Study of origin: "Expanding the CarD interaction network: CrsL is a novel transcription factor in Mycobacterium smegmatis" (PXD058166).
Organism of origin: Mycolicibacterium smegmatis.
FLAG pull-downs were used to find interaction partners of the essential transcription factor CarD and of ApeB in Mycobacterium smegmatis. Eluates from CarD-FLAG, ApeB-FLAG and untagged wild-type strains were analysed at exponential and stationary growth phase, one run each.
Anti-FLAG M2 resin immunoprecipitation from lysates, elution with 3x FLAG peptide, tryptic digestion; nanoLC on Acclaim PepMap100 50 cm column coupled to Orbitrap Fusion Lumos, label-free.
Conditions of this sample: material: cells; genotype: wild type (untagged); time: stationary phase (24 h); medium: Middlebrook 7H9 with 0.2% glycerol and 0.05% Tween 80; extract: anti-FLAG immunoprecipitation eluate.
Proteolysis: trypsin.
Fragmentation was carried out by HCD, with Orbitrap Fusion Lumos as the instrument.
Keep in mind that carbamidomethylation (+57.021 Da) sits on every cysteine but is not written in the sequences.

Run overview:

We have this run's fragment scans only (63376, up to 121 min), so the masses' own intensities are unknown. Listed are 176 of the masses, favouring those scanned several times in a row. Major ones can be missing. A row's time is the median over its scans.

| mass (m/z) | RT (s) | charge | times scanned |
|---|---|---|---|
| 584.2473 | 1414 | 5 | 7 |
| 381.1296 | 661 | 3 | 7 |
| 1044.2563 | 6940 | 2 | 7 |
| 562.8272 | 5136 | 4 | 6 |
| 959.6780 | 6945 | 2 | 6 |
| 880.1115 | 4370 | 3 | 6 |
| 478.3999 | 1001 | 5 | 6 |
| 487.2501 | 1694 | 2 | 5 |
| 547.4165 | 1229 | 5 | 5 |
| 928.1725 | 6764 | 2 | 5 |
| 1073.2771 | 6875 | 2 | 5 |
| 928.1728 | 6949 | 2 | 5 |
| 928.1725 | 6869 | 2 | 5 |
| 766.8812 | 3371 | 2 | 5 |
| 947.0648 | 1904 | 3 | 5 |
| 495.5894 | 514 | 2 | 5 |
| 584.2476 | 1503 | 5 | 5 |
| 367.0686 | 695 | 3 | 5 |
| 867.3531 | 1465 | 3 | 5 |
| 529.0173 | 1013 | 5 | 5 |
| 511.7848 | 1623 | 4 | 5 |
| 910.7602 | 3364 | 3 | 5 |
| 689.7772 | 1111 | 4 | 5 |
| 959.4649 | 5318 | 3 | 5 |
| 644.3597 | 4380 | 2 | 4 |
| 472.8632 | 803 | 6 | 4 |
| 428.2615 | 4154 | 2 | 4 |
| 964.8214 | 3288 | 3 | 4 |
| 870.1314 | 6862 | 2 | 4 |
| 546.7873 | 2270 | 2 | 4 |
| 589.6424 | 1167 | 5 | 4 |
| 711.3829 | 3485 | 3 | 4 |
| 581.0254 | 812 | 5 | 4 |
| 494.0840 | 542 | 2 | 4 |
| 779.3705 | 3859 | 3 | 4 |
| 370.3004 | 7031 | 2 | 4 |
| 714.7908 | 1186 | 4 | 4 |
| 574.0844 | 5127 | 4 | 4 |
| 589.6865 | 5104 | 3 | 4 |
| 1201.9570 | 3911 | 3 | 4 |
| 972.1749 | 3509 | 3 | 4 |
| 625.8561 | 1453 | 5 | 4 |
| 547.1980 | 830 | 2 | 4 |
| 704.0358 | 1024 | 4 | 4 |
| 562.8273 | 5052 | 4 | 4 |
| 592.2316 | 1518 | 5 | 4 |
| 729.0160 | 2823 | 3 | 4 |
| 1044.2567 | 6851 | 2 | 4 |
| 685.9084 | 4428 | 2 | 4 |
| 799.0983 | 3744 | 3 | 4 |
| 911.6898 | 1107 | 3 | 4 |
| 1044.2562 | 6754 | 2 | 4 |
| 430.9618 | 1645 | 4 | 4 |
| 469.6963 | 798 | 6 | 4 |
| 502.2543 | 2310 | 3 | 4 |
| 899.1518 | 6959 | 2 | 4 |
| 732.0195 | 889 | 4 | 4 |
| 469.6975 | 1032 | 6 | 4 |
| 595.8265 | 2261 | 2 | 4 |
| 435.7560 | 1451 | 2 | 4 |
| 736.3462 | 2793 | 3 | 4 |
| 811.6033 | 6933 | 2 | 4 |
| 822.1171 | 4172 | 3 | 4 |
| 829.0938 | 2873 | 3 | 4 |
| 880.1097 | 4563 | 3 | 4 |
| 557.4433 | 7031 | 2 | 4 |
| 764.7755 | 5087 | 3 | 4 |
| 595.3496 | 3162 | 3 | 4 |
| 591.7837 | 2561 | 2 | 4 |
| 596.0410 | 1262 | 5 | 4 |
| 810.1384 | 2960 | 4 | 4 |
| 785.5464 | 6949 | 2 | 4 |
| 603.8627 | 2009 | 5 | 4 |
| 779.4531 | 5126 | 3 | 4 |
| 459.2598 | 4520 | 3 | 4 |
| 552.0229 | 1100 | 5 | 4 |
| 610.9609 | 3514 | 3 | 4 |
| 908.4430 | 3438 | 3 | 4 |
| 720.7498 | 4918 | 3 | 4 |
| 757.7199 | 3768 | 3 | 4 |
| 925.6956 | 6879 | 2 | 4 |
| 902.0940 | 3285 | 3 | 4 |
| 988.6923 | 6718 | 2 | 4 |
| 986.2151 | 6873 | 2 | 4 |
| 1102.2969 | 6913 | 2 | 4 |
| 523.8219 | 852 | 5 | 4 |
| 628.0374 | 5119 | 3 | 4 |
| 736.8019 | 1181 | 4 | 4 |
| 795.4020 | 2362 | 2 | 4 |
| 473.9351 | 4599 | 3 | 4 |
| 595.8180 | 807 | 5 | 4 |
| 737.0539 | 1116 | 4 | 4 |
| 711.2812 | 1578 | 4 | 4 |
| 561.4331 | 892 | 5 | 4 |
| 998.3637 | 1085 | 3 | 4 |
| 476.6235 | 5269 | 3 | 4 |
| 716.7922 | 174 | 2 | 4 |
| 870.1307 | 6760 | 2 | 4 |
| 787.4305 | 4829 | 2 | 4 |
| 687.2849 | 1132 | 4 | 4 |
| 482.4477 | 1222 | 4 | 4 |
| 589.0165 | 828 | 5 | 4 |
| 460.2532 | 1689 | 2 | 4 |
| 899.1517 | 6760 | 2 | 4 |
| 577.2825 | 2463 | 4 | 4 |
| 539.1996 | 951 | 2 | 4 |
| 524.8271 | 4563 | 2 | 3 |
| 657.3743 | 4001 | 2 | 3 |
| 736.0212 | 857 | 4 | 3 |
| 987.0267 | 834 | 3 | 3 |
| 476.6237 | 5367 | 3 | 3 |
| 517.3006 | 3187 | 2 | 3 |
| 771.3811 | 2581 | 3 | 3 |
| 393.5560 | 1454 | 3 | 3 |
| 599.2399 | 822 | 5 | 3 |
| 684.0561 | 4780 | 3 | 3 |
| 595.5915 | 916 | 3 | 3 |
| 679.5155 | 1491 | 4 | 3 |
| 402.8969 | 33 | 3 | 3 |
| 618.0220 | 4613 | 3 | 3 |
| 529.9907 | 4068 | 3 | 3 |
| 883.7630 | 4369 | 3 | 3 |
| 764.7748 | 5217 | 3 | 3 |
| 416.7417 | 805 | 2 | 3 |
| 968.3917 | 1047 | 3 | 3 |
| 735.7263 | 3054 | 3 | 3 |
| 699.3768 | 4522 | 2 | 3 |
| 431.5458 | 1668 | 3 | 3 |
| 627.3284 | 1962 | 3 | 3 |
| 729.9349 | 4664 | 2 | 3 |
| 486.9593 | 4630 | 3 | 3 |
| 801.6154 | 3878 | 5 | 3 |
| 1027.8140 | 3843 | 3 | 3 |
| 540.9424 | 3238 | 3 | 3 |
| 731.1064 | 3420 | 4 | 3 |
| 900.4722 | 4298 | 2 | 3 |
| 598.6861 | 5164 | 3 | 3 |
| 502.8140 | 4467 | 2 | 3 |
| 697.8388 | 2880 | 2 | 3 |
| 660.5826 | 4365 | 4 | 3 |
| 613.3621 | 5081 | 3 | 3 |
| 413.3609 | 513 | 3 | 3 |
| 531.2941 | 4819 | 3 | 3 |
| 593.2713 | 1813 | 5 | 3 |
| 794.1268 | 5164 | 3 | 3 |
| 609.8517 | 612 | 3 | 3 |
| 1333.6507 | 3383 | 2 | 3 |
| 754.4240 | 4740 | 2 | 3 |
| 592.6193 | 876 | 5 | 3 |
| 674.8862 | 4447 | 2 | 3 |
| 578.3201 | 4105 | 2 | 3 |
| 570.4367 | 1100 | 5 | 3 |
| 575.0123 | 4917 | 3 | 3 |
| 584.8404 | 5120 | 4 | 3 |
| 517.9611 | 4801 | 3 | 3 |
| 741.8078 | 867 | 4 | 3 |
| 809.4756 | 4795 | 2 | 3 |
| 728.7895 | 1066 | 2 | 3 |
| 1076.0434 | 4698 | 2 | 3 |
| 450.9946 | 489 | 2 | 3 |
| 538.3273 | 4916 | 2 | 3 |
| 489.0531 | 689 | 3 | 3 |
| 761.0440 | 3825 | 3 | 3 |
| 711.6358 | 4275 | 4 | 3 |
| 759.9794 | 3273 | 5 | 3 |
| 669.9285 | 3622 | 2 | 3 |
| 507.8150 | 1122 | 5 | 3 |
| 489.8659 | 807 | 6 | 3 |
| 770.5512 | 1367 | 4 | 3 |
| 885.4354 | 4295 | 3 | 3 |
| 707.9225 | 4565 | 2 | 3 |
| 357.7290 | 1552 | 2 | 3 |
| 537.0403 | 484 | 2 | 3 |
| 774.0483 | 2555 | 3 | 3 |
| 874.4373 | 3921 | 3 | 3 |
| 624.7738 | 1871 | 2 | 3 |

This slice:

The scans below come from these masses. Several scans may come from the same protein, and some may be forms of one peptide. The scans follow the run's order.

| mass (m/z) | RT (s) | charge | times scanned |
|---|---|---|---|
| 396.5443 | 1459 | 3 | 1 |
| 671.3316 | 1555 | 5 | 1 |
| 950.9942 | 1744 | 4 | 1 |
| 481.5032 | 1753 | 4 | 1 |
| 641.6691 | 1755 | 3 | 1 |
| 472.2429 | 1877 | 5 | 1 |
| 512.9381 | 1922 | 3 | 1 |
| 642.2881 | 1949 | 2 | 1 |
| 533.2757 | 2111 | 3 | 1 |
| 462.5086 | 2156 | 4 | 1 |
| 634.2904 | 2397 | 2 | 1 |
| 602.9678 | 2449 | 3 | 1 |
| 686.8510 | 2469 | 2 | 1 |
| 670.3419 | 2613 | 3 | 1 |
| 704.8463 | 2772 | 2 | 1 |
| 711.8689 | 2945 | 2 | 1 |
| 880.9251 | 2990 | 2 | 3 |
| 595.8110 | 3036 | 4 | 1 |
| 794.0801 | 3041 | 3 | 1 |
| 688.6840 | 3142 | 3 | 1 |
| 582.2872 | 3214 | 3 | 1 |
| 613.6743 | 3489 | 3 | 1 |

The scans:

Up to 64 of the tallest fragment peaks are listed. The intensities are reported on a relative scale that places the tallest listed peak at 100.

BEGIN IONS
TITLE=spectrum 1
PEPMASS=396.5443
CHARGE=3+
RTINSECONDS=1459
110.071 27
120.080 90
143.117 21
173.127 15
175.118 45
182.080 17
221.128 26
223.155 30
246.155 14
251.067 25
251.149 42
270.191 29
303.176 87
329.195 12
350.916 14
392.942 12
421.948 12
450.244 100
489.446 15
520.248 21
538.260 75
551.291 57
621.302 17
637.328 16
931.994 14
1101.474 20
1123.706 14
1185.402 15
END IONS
Interpretation: HLATDVTFGAR, very strong
Marked peaks: 110.071: imm. H; 120.080: imm. F; 175.118: y1; 223.155: a2; 246.155: y2; 251.149: b2; 303.176: y3; 450.244: y4; 520.248: b5-H2O; 538.260: b5; 551.291: y5; 637.328: b6

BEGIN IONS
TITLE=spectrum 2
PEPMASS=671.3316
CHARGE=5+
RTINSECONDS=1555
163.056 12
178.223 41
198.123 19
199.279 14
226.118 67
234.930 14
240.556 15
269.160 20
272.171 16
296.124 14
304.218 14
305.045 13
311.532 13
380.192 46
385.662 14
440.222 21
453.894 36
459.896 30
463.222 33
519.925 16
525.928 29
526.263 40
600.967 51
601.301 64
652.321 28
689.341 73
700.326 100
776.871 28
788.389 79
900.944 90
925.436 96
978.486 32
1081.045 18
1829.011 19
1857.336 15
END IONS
Interpretation: RPADGGAHRFPSQPTPQPGPQFTPQPSDEPR, strong
Marked peaks: 198.123: int QP-CO; 226.118: int QP; 272.171: y2; 380.192: int PQPG; 440.222: b4; 459.896: b13(3+); 463.222: y8(2+); 525.928: b15(3+); 526.263: b15(3+) M+1; 600.967: b17(3+); 601.301: b17(3+) M+1; 652.321: b19(3+); 689.341: b13(2+); 700.326: y6; 776.871: y14(2+); 788.389: b15(2+); 900.944: b17(2+); 925.436: y8

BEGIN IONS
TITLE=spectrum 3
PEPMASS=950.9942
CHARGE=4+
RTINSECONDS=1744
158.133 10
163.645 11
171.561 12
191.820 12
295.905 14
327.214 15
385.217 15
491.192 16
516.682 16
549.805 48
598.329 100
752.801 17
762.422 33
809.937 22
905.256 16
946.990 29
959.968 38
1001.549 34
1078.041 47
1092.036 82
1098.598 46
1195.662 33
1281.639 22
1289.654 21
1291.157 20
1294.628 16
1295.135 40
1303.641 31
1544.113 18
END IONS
Interpretation: RLDEEQAPAPQAERQPTPPAPPQTPPPAAPPQAPPR, weak
Marked peaks: 385.217: b3; 549.805: y11(2+); 598.329: y12(2+); 762.422: y7; 809.937: y16(2+); 1001.549: y10; 1092.036: b20(2+); 1098.598: y11; 1195.662: y12; 1294.628: b24-H2O(2+); 1295.135: b24-NH3(2+); 1303.641: b24(2+)

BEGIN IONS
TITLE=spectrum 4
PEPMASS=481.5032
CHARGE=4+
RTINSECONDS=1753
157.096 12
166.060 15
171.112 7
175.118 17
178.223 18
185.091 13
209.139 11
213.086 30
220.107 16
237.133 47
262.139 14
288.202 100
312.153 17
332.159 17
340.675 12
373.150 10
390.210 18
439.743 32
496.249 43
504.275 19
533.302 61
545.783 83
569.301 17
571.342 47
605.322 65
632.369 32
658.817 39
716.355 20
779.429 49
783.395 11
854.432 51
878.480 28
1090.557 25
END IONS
Interpretation: VHASRLDVPDVETTDIR, very strong
Marked peaks: 175.118: y1; 185.091: int PD-CO; 209.139: a2; 213.086: int PD; 237.133: b2; 288.202: y2; 312.153: int DVP; 390.210: b7(2+); 439.743: b8(2+); 504.275: y4; 545.783: b10(2+); 605.322: y5; 716.355: y6-H2O; 878.480: b8; 1090.557: b10

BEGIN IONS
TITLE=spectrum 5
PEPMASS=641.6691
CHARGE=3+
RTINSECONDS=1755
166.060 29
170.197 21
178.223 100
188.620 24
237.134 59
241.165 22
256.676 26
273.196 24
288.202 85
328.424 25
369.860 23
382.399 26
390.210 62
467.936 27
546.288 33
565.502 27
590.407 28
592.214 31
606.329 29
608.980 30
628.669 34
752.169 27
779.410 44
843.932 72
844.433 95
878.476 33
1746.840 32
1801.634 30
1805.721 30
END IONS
The same neutral mass as scan 4, in a different charge state and at about the same time. Recurring here: scan 4's b2, b7(2+), b8 and y2.
Interpretation: VHASRLDVPDVETTDIR, strong
Marked peaks: 237.134: b2; 288.202: y2; 390.210: b7(2+); 779.410: b7; 843.932: y15(2+); 844.433: y15(2+) M+1; 878.476: b8

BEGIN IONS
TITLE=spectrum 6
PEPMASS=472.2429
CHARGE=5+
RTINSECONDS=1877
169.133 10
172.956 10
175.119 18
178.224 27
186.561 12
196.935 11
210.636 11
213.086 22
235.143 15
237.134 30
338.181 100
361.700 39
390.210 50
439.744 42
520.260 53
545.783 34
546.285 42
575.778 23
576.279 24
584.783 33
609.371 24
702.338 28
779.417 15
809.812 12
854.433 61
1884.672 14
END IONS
Compared with scan 5, the neutral mass is about 434.19 Da heavier. The peaks in common include that scan's b2, b7 and b7(2+).
Interpretation: VHASRLDVPDVETTDIRDYR, strong
Marked peaks: 175.119: y1; 213.086: int PD; 237.134: b2; 338.181: y2; 361.700: y5(2+); 390.210: b7(2+); 439.744: b8(2+); 520.260: y8(2+); 545.783: b10(2+); 546.285: b10(2+) M+1; 575.778: y9-H2O(2+); 576.279: y9-H2O(2+) M+1; 584.783: y9(2+); 779.417: b7

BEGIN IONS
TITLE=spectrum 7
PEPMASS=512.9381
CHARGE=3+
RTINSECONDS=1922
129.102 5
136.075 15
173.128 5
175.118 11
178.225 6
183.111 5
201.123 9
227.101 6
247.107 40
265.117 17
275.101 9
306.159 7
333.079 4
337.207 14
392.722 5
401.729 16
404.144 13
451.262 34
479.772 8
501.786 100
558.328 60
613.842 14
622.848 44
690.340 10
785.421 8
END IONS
Interpretation: EYELTVETQLRR, very strong
Marked peaks: 136.075: imm. Y; 173.128: int TV-CO; 175.118: y1; 183.111: int TV-H2O; 201.123: int TV; 265.117: a2; 275.101: b2-H2O; 337.207: y5(2+); 392.722: y6-H2O(2+); 401.729: y6(2+); 404.144: b3-H2O; 451.262: y7(2+); 501.786: y8(2+); 558.328: y9(2+); 613.842: y10-H2O(2+); 622.848: y10(2+); 785.421: y6-NH3

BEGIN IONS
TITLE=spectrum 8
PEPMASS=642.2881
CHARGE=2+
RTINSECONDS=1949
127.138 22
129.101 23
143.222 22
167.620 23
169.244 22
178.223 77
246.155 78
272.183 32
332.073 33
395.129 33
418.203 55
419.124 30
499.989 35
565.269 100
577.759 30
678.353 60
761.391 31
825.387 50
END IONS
Interpretation: DNTQM(ox)LFGDAR, very strong
Marked peaks: 246.155: y2; 418.203: y4; 565.269: y5; 678.353: y6; 761.391: y7-CH4SO; 825.387: y7

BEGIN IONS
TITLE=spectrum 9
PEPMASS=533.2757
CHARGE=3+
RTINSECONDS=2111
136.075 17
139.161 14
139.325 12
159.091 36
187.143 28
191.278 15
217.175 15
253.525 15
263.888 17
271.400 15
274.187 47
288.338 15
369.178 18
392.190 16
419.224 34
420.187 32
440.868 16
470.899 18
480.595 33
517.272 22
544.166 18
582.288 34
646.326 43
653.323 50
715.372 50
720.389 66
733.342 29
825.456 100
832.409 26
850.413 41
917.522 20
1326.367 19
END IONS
Interpretation: ARPYSAWLAYGQSK, strong
Marked peaks: 136.075: imm. Y; 159.091: imm. W; 419.224: y4; 420.187: int AYGQ; 582.288: y5; 646.326: b6; 653.323: y6; 832.409: b7

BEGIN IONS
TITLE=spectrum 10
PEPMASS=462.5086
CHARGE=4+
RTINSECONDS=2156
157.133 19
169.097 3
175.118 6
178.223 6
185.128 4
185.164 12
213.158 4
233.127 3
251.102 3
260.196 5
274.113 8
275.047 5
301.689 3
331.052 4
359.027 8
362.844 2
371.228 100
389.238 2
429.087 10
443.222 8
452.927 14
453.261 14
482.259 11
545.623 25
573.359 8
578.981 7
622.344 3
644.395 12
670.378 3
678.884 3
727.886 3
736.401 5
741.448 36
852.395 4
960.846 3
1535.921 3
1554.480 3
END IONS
Interpretation: LVYDLQLDREISARR, strong
Marked peaks: 175.118: y1; 185.164: a2; 213.158: b2; 301.689: y5(2+); 452.927: y11(3+); 453.261: y11(3+) M+1; 545.623: y13(3+); 622.344: y10(2+); 670.378: y11-NH3(2+); 678.884: y11(2+); 727.886: y12-NH3(2+); 736.401: y12(2+)
Probable second peptide in the scan: AIPAALEIK [z=2] - 185.128: b2; 260.196: y2; 389.238: y3; 573.359: y5; 644.395: y6; 741.448: y7

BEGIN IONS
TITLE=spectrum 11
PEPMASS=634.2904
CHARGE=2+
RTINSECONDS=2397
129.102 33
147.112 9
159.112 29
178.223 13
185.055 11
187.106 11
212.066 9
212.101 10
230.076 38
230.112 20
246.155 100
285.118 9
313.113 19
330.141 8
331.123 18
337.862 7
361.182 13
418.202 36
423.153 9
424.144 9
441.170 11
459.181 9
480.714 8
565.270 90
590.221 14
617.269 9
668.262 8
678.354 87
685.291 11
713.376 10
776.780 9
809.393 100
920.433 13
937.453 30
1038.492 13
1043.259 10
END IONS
Against scan 8, this peptide measures about 16.00 Da lighter. Recurring here: that scan's y2, y4, y5 and y6. Moved by the same mass: scan 8's y7 to 809.393.
Interpretation: DNTQMLFGDAR, very strong
Marked peaks: 212.066: b2-H2O; 212.101: int TQ-H2O; 230.076: b2; 230.112: int TQ; 246.155: y2; 313.113: b3-H2O; 331.123: b3; 361.182: y3; 418.202: y4; 441.170: b4-H2O; 459.181: b4; 565.270: y5; 590.221: b5; 678.354: y6; 685.291: b6-H2O; 809.393: y7; 920.433: y8-NH3; 937.453: y8; 1038.492: y9

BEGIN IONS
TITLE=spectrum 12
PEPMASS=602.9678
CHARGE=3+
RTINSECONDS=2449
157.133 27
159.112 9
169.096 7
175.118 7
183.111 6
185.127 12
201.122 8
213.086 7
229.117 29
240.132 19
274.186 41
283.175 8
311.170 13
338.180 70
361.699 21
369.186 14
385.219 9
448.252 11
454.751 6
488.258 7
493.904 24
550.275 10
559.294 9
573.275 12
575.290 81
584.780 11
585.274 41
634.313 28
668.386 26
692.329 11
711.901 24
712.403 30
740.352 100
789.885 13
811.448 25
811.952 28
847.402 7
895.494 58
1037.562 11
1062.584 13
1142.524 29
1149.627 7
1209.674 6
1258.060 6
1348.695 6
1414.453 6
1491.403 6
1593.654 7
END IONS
Against scan 6, the neutral mass is about 550.30 Da lighter. The peaks in common include scan 6's y1, y2, y5(2+) and y9(2+). Shifted by that mass: scan 6's b7 to 229.117 (b2 here).
Interpretation: LDVPDVETTDIRDYR, very strong
Marked peaks: 175.118: y1; 201.122: a2; 229.117: b2; 338.180: y2; 361.699: y5(2+); 385.219: int DIR; 493.904: y12(3+); 584.780: y9(2+); 634.313: y10(2+); 740.352: y12(2+); 789.885: y13(2+); 847.402: y14(2+)

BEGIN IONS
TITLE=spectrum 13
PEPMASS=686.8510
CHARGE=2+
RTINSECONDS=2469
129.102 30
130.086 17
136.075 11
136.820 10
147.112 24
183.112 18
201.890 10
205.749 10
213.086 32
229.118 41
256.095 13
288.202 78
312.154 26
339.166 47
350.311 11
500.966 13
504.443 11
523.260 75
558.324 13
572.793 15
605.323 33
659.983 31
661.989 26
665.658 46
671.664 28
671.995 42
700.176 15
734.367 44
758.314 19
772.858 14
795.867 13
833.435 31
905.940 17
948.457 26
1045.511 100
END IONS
Compared with scan 12, this peptide measures about 434.19 Da lighter. The peaks in common include that scan's b2. Shifted by that mass, divided by the ion's charge: scan 12's y12(2+) to 523.260 (y9(2+) here), y13(2+) to 572.793 (y10(2+) here).
Interpretation: LDVPDVETTDIR, very strong
Marked peaks: 213.086: int PD; 229.118: b2; 288.202: y2; 312.154: int DVP; 523.260: y9(2+); 572.793: y10(2+); 605.323: y5; 734.367: y6; 833.435: y7; 948.457: y8; 1045.511: y9

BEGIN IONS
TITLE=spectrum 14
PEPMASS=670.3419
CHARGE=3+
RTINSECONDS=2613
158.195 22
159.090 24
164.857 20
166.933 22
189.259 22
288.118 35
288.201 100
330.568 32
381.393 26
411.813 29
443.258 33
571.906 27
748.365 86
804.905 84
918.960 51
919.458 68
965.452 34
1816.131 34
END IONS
Interpretation: ATDLINRYPDNGYLDLR, strong
Marked peaks: 288.118: b3; 288.201: y2; 748.365: y12(2+); 804.905: y13(2+); 918.960: y15(2+); 919.458: y15(2+) M+1

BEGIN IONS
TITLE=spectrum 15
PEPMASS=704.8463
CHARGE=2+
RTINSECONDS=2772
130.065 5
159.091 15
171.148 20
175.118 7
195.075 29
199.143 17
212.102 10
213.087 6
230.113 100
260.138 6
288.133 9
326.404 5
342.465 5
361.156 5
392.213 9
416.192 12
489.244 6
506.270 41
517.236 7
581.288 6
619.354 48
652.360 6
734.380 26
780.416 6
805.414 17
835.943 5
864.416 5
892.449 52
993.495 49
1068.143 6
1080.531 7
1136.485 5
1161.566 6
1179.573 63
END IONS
Interpretation: TQWTSADLPSFR, very strong
Marked peaks: 159.091: imm. W; 175.118: y1; 212.102: b2-H2O; 213.087: b2-NH3; 230.113: b2; 260.138: int WT-CO; 288.133: int WT; 416.192: b3; 489.244: y4-NH3; 506.270: y4; 517.236: b4; 581.288: y10-H2O(2+); 619.354: y5; 734.380: y6; 805.414: y7; 892.449: y8; 993.495: y9; 1161.566: y10-H2O; 1179.573: y10

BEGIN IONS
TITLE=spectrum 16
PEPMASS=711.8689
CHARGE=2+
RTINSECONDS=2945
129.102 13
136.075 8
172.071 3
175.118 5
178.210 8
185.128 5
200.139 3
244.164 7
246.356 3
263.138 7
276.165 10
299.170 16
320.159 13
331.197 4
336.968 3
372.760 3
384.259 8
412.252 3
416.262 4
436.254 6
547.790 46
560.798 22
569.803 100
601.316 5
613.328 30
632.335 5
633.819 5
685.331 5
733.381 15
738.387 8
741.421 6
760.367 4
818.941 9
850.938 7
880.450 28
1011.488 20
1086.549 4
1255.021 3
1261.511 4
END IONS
Interpretation: LANLMFTSELQR, strong
Marked peaks: 175.118: y1; 185.128: b2; 299.170: b3; 384.259: a4; 412.252: b4; 416.262: y3; 632.335: y5; 733.381: y6; 880.450: y7; 1011.488: y8

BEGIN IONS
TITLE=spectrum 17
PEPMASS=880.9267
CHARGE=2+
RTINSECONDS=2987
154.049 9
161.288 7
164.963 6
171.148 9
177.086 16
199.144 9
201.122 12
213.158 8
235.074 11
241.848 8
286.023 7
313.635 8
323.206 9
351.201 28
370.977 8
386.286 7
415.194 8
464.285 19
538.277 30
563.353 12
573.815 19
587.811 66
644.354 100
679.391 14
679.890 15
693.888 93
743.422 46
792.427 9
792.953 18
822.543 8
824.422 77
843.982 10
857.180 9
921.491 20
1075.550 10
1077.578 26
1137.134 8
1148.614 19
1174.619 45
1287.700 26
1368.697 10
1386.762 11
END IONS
Interpretation: SM(ox)ASGYAGVQNPLFFR, strong
Marked peaks: 235.074: b2; 679.391: y5; 921.491: y7; 1077.578: y9; 1148.614: y10; 1368.697: y12

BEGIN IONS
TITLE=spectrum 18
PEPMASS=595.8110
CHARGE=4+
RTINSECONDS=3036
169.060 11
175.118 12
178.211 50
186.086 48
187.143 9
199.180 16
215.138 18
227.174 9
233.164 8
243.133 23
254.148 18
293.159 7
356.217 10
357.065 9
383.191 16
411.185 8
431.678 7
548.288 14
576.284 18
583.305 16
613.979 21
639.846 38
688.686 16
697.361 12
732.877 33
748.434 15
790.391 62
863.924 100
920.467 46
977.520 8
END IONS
Interpretation: ANLEILFDADLAHRPALETDR, strong
Marked peaks: 169.060: b2-NH3; 175.118: y1; 186.086: b2; 199.180: int IL-CO; 215.138: int LE-CO; 227.174: int IL; 243.133: int LE; 356.217: int LEI; 411.185: b4-NH3; 576.284: y15(3+); 583.305: y10(2+); 613.979: y16(3+); 639.846: y11(2+); 697.361: y12(2+); 732.877: y13(2+); 790.391: y14(2+); 863.924: y15(2+); 920.467: y16(2+)

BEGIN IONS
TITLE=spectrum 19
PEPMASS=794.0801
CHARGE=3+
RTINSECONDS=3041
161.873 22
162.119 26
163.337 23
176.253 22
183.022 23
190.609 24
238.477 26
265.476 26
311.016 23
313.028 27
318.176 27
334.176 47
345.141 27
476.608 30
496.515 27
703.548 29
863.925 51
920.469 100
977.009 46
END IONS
Interpretation: ANLEILFDADLAHRPALETDR, weak
Marked peaks: 863.925: y15(2+); 920.469: y16(2+); 977.009: y17(2+)

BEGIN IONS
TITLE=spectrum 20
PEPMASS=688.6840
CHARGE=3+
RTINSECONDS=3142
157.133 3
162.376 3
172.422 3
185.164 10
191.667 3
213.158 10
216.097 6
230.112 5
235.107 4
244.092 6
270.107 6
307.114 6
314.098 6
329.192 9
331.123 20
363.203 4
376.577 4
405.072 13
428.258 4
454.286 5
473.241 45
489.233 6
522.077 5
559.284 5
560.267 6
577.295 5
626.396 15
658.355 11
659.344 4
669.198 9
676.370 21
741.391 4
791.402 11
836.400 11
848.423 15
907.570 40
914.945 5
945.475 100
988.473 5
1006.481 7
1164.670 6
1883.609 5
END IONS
Interpretation: QTLYAVSQDLPGDTFVGPR, very strong
Marked peaks: 216.097: int SQ; 230.112: b2; 235.107: int YA; 244.092: int QD; 270.107: int PGD; 329.192: y3; 331.123: int SQD; 428.258: y4; 473.241: y9(2+); 489.233: b4-NH3; 559.284: b5-H2O; 560.267: b5-NH3; 577.295: b5; 658.355: b6-H2O; 676.370: b6; 791.402: y7; 848.423: y8; 945.475: y9; 988.473: b9-H2O; 1006.481: b9

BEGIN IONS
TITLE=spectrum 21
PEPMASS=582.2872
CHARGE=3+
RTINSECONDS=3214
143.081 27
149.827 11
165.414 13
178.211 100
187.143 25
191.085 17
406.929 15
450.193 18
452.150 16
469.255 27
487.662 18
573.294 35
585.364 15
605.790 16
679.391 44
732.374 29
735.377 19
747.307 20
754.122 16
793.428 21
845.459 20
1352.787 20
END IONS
Interpretation: SMASGYAGVQNPLFFR, weak
Marked peaks: 191.085: a2; 469.255: y3; 679.391: y5; 793.428: y6

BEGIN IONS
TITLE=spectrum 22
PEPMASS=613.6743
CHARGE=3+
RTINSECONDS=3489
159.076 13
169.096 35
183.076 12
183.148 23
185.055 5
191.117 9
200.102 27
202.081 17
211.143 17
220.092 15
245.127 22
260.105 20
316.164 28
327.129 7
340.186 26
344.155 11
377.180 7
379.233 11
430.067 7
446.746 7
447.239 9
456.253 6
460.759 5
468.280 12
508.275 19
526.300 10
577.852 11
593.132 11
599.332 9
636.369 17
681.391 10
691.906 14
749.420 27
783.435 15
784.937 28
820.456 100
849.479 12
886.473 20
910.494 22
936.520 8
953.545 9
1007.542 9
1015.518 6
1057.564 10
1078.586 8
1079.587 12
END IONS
Interpretation: AQAADEVAALRAELAALR, strong
Marked peaks: 183.076: b2-NH3; 200.102: b2; 577.852: y11(2+); 691.906: y13(2+); 749.420: y14(2+); 784.937: y15(2+); 820.456: y16(2+)

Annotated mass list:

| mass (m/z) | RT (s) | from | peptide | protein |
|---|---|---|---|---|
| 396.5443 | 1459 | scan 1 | HLATDVTFGAR | Retinol dehydrogenase 13 (A0R3D1) |
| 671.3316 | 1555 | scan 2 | RPADGGAHRFPSQPTPQPGPQFTPQPSDEPR | DUF6779 domain-containing protein (I7FU42) |
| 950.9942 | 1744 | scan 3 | RLDEEQAPAPQAERQPTPPAPPQTPPPAAPPQAPPR (uncertain) | DUF6779 domain-containing protein (I7FU42), if the peptide is right |
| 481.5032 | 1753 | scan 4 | VHASRLDVPDVETTDIR | DUF6779 domain-containing protein (I7FU42) |
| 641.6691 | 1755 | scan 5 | VHASRLDVPDVETTDIR | DUF6779 domain-containing protein (I7FU42) |
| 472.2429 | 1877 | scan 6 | VHASRLDVPDVETTDIRDYR | DUF6779 domain-containing protein (I7FU42) |
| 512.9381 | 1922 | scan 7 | EYELTVETQLRR | DUF6779 domain-containing protein (I7FU42) |
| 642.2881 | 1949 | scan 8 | DNTQM(ox)LFGDAR | NAD(P) transhydrogenase subunit beta (I7FVJ9) |
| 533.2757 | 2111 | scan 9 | ARPYSAWLAYGQSK | Retinol dehydrogenase 13 (A0R3D1) |
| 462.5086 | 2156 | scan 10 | LVYDLQLDREISARR | DUF6779 domain-containing protein (I7FU42) |
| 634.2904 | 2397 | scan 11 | DNTQMLFGDAR | NAD(P) transhydrogenase subunit beta (I7FVJ9) |
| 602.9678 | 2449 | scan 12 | LDVPDVETTDIRDYR | DUF6779 domain-containing protein (I7FU42) |
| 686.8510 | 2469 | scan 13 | LDVPDVETTDIR | DUF6779 domain-containing protein (I7FU42) |
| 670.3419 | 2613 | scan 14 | ATDLINRYPDNGYLDLR | pat |
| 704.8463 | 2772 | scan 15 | TQWTSADLPSFR | Retinol dehydrogenase 13 (A0R3D1) |
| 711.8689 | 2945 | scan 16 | LANLMFTSELQR | Retinol dehydrogenase 13 (A0R3D1) |
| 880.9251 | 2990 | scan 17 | SM(ox)ASGYAGVQNPLFFR | NAD(P) transhydrogenase subunit beta (I7FVJ9) |
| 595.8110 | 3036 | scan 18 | ANLEILFDADLAHRPALETDR | DUF6779 domain-containing protein (I7FU42) |
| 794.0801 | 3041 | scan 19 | ANLEILFDADLAHRPALETDR (uncertain) | DUF6779 domain-containing protein (I7FU42), if the peptide is right |
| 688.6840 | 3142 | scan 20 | QTLYAVSQDLPGDTFVGPR | Retinol dehydrogenase 13 (A0R3D1) |
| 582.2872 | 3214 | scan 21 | SMASGYAGVQNPLFFR (uncertain) | NAD(P) transhydrogenase subunit beta (I7FVJ9), if the peptide is right |
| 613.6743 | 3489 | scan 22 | AQAADEVAALRAELAALR | DUF6779 domain-containing protein (I7FU42) |

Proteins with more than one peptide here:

- Scans 1, 9, 15, 16 and 20: 5 peptides of Retinol dehydrogenase 13 (MSMEG_5430, A0R3D1). These scans cover residues 2-13, 155-180 and 222-251 of its 290 residues.
- Scans 2, 4, 5, 6, 7, 10, 12, 13, 18 and 22: 9 peptides of DUF6779 domain-containing protein (MSMEI_5940, I7FU42). These scans cover residues 82-108, 116-154, 163-182 and 237-267 of its 539 residues. Scans 3 and 19 may belong here too.
- Scans 8, 11 and 17: 2 peptides of NAD(P) transhydrogenase subunit beta (MSMEI_0105, I7FVJ9). These scans cover residues 438-464 of its 480 residues. Scan 21 may belong here too.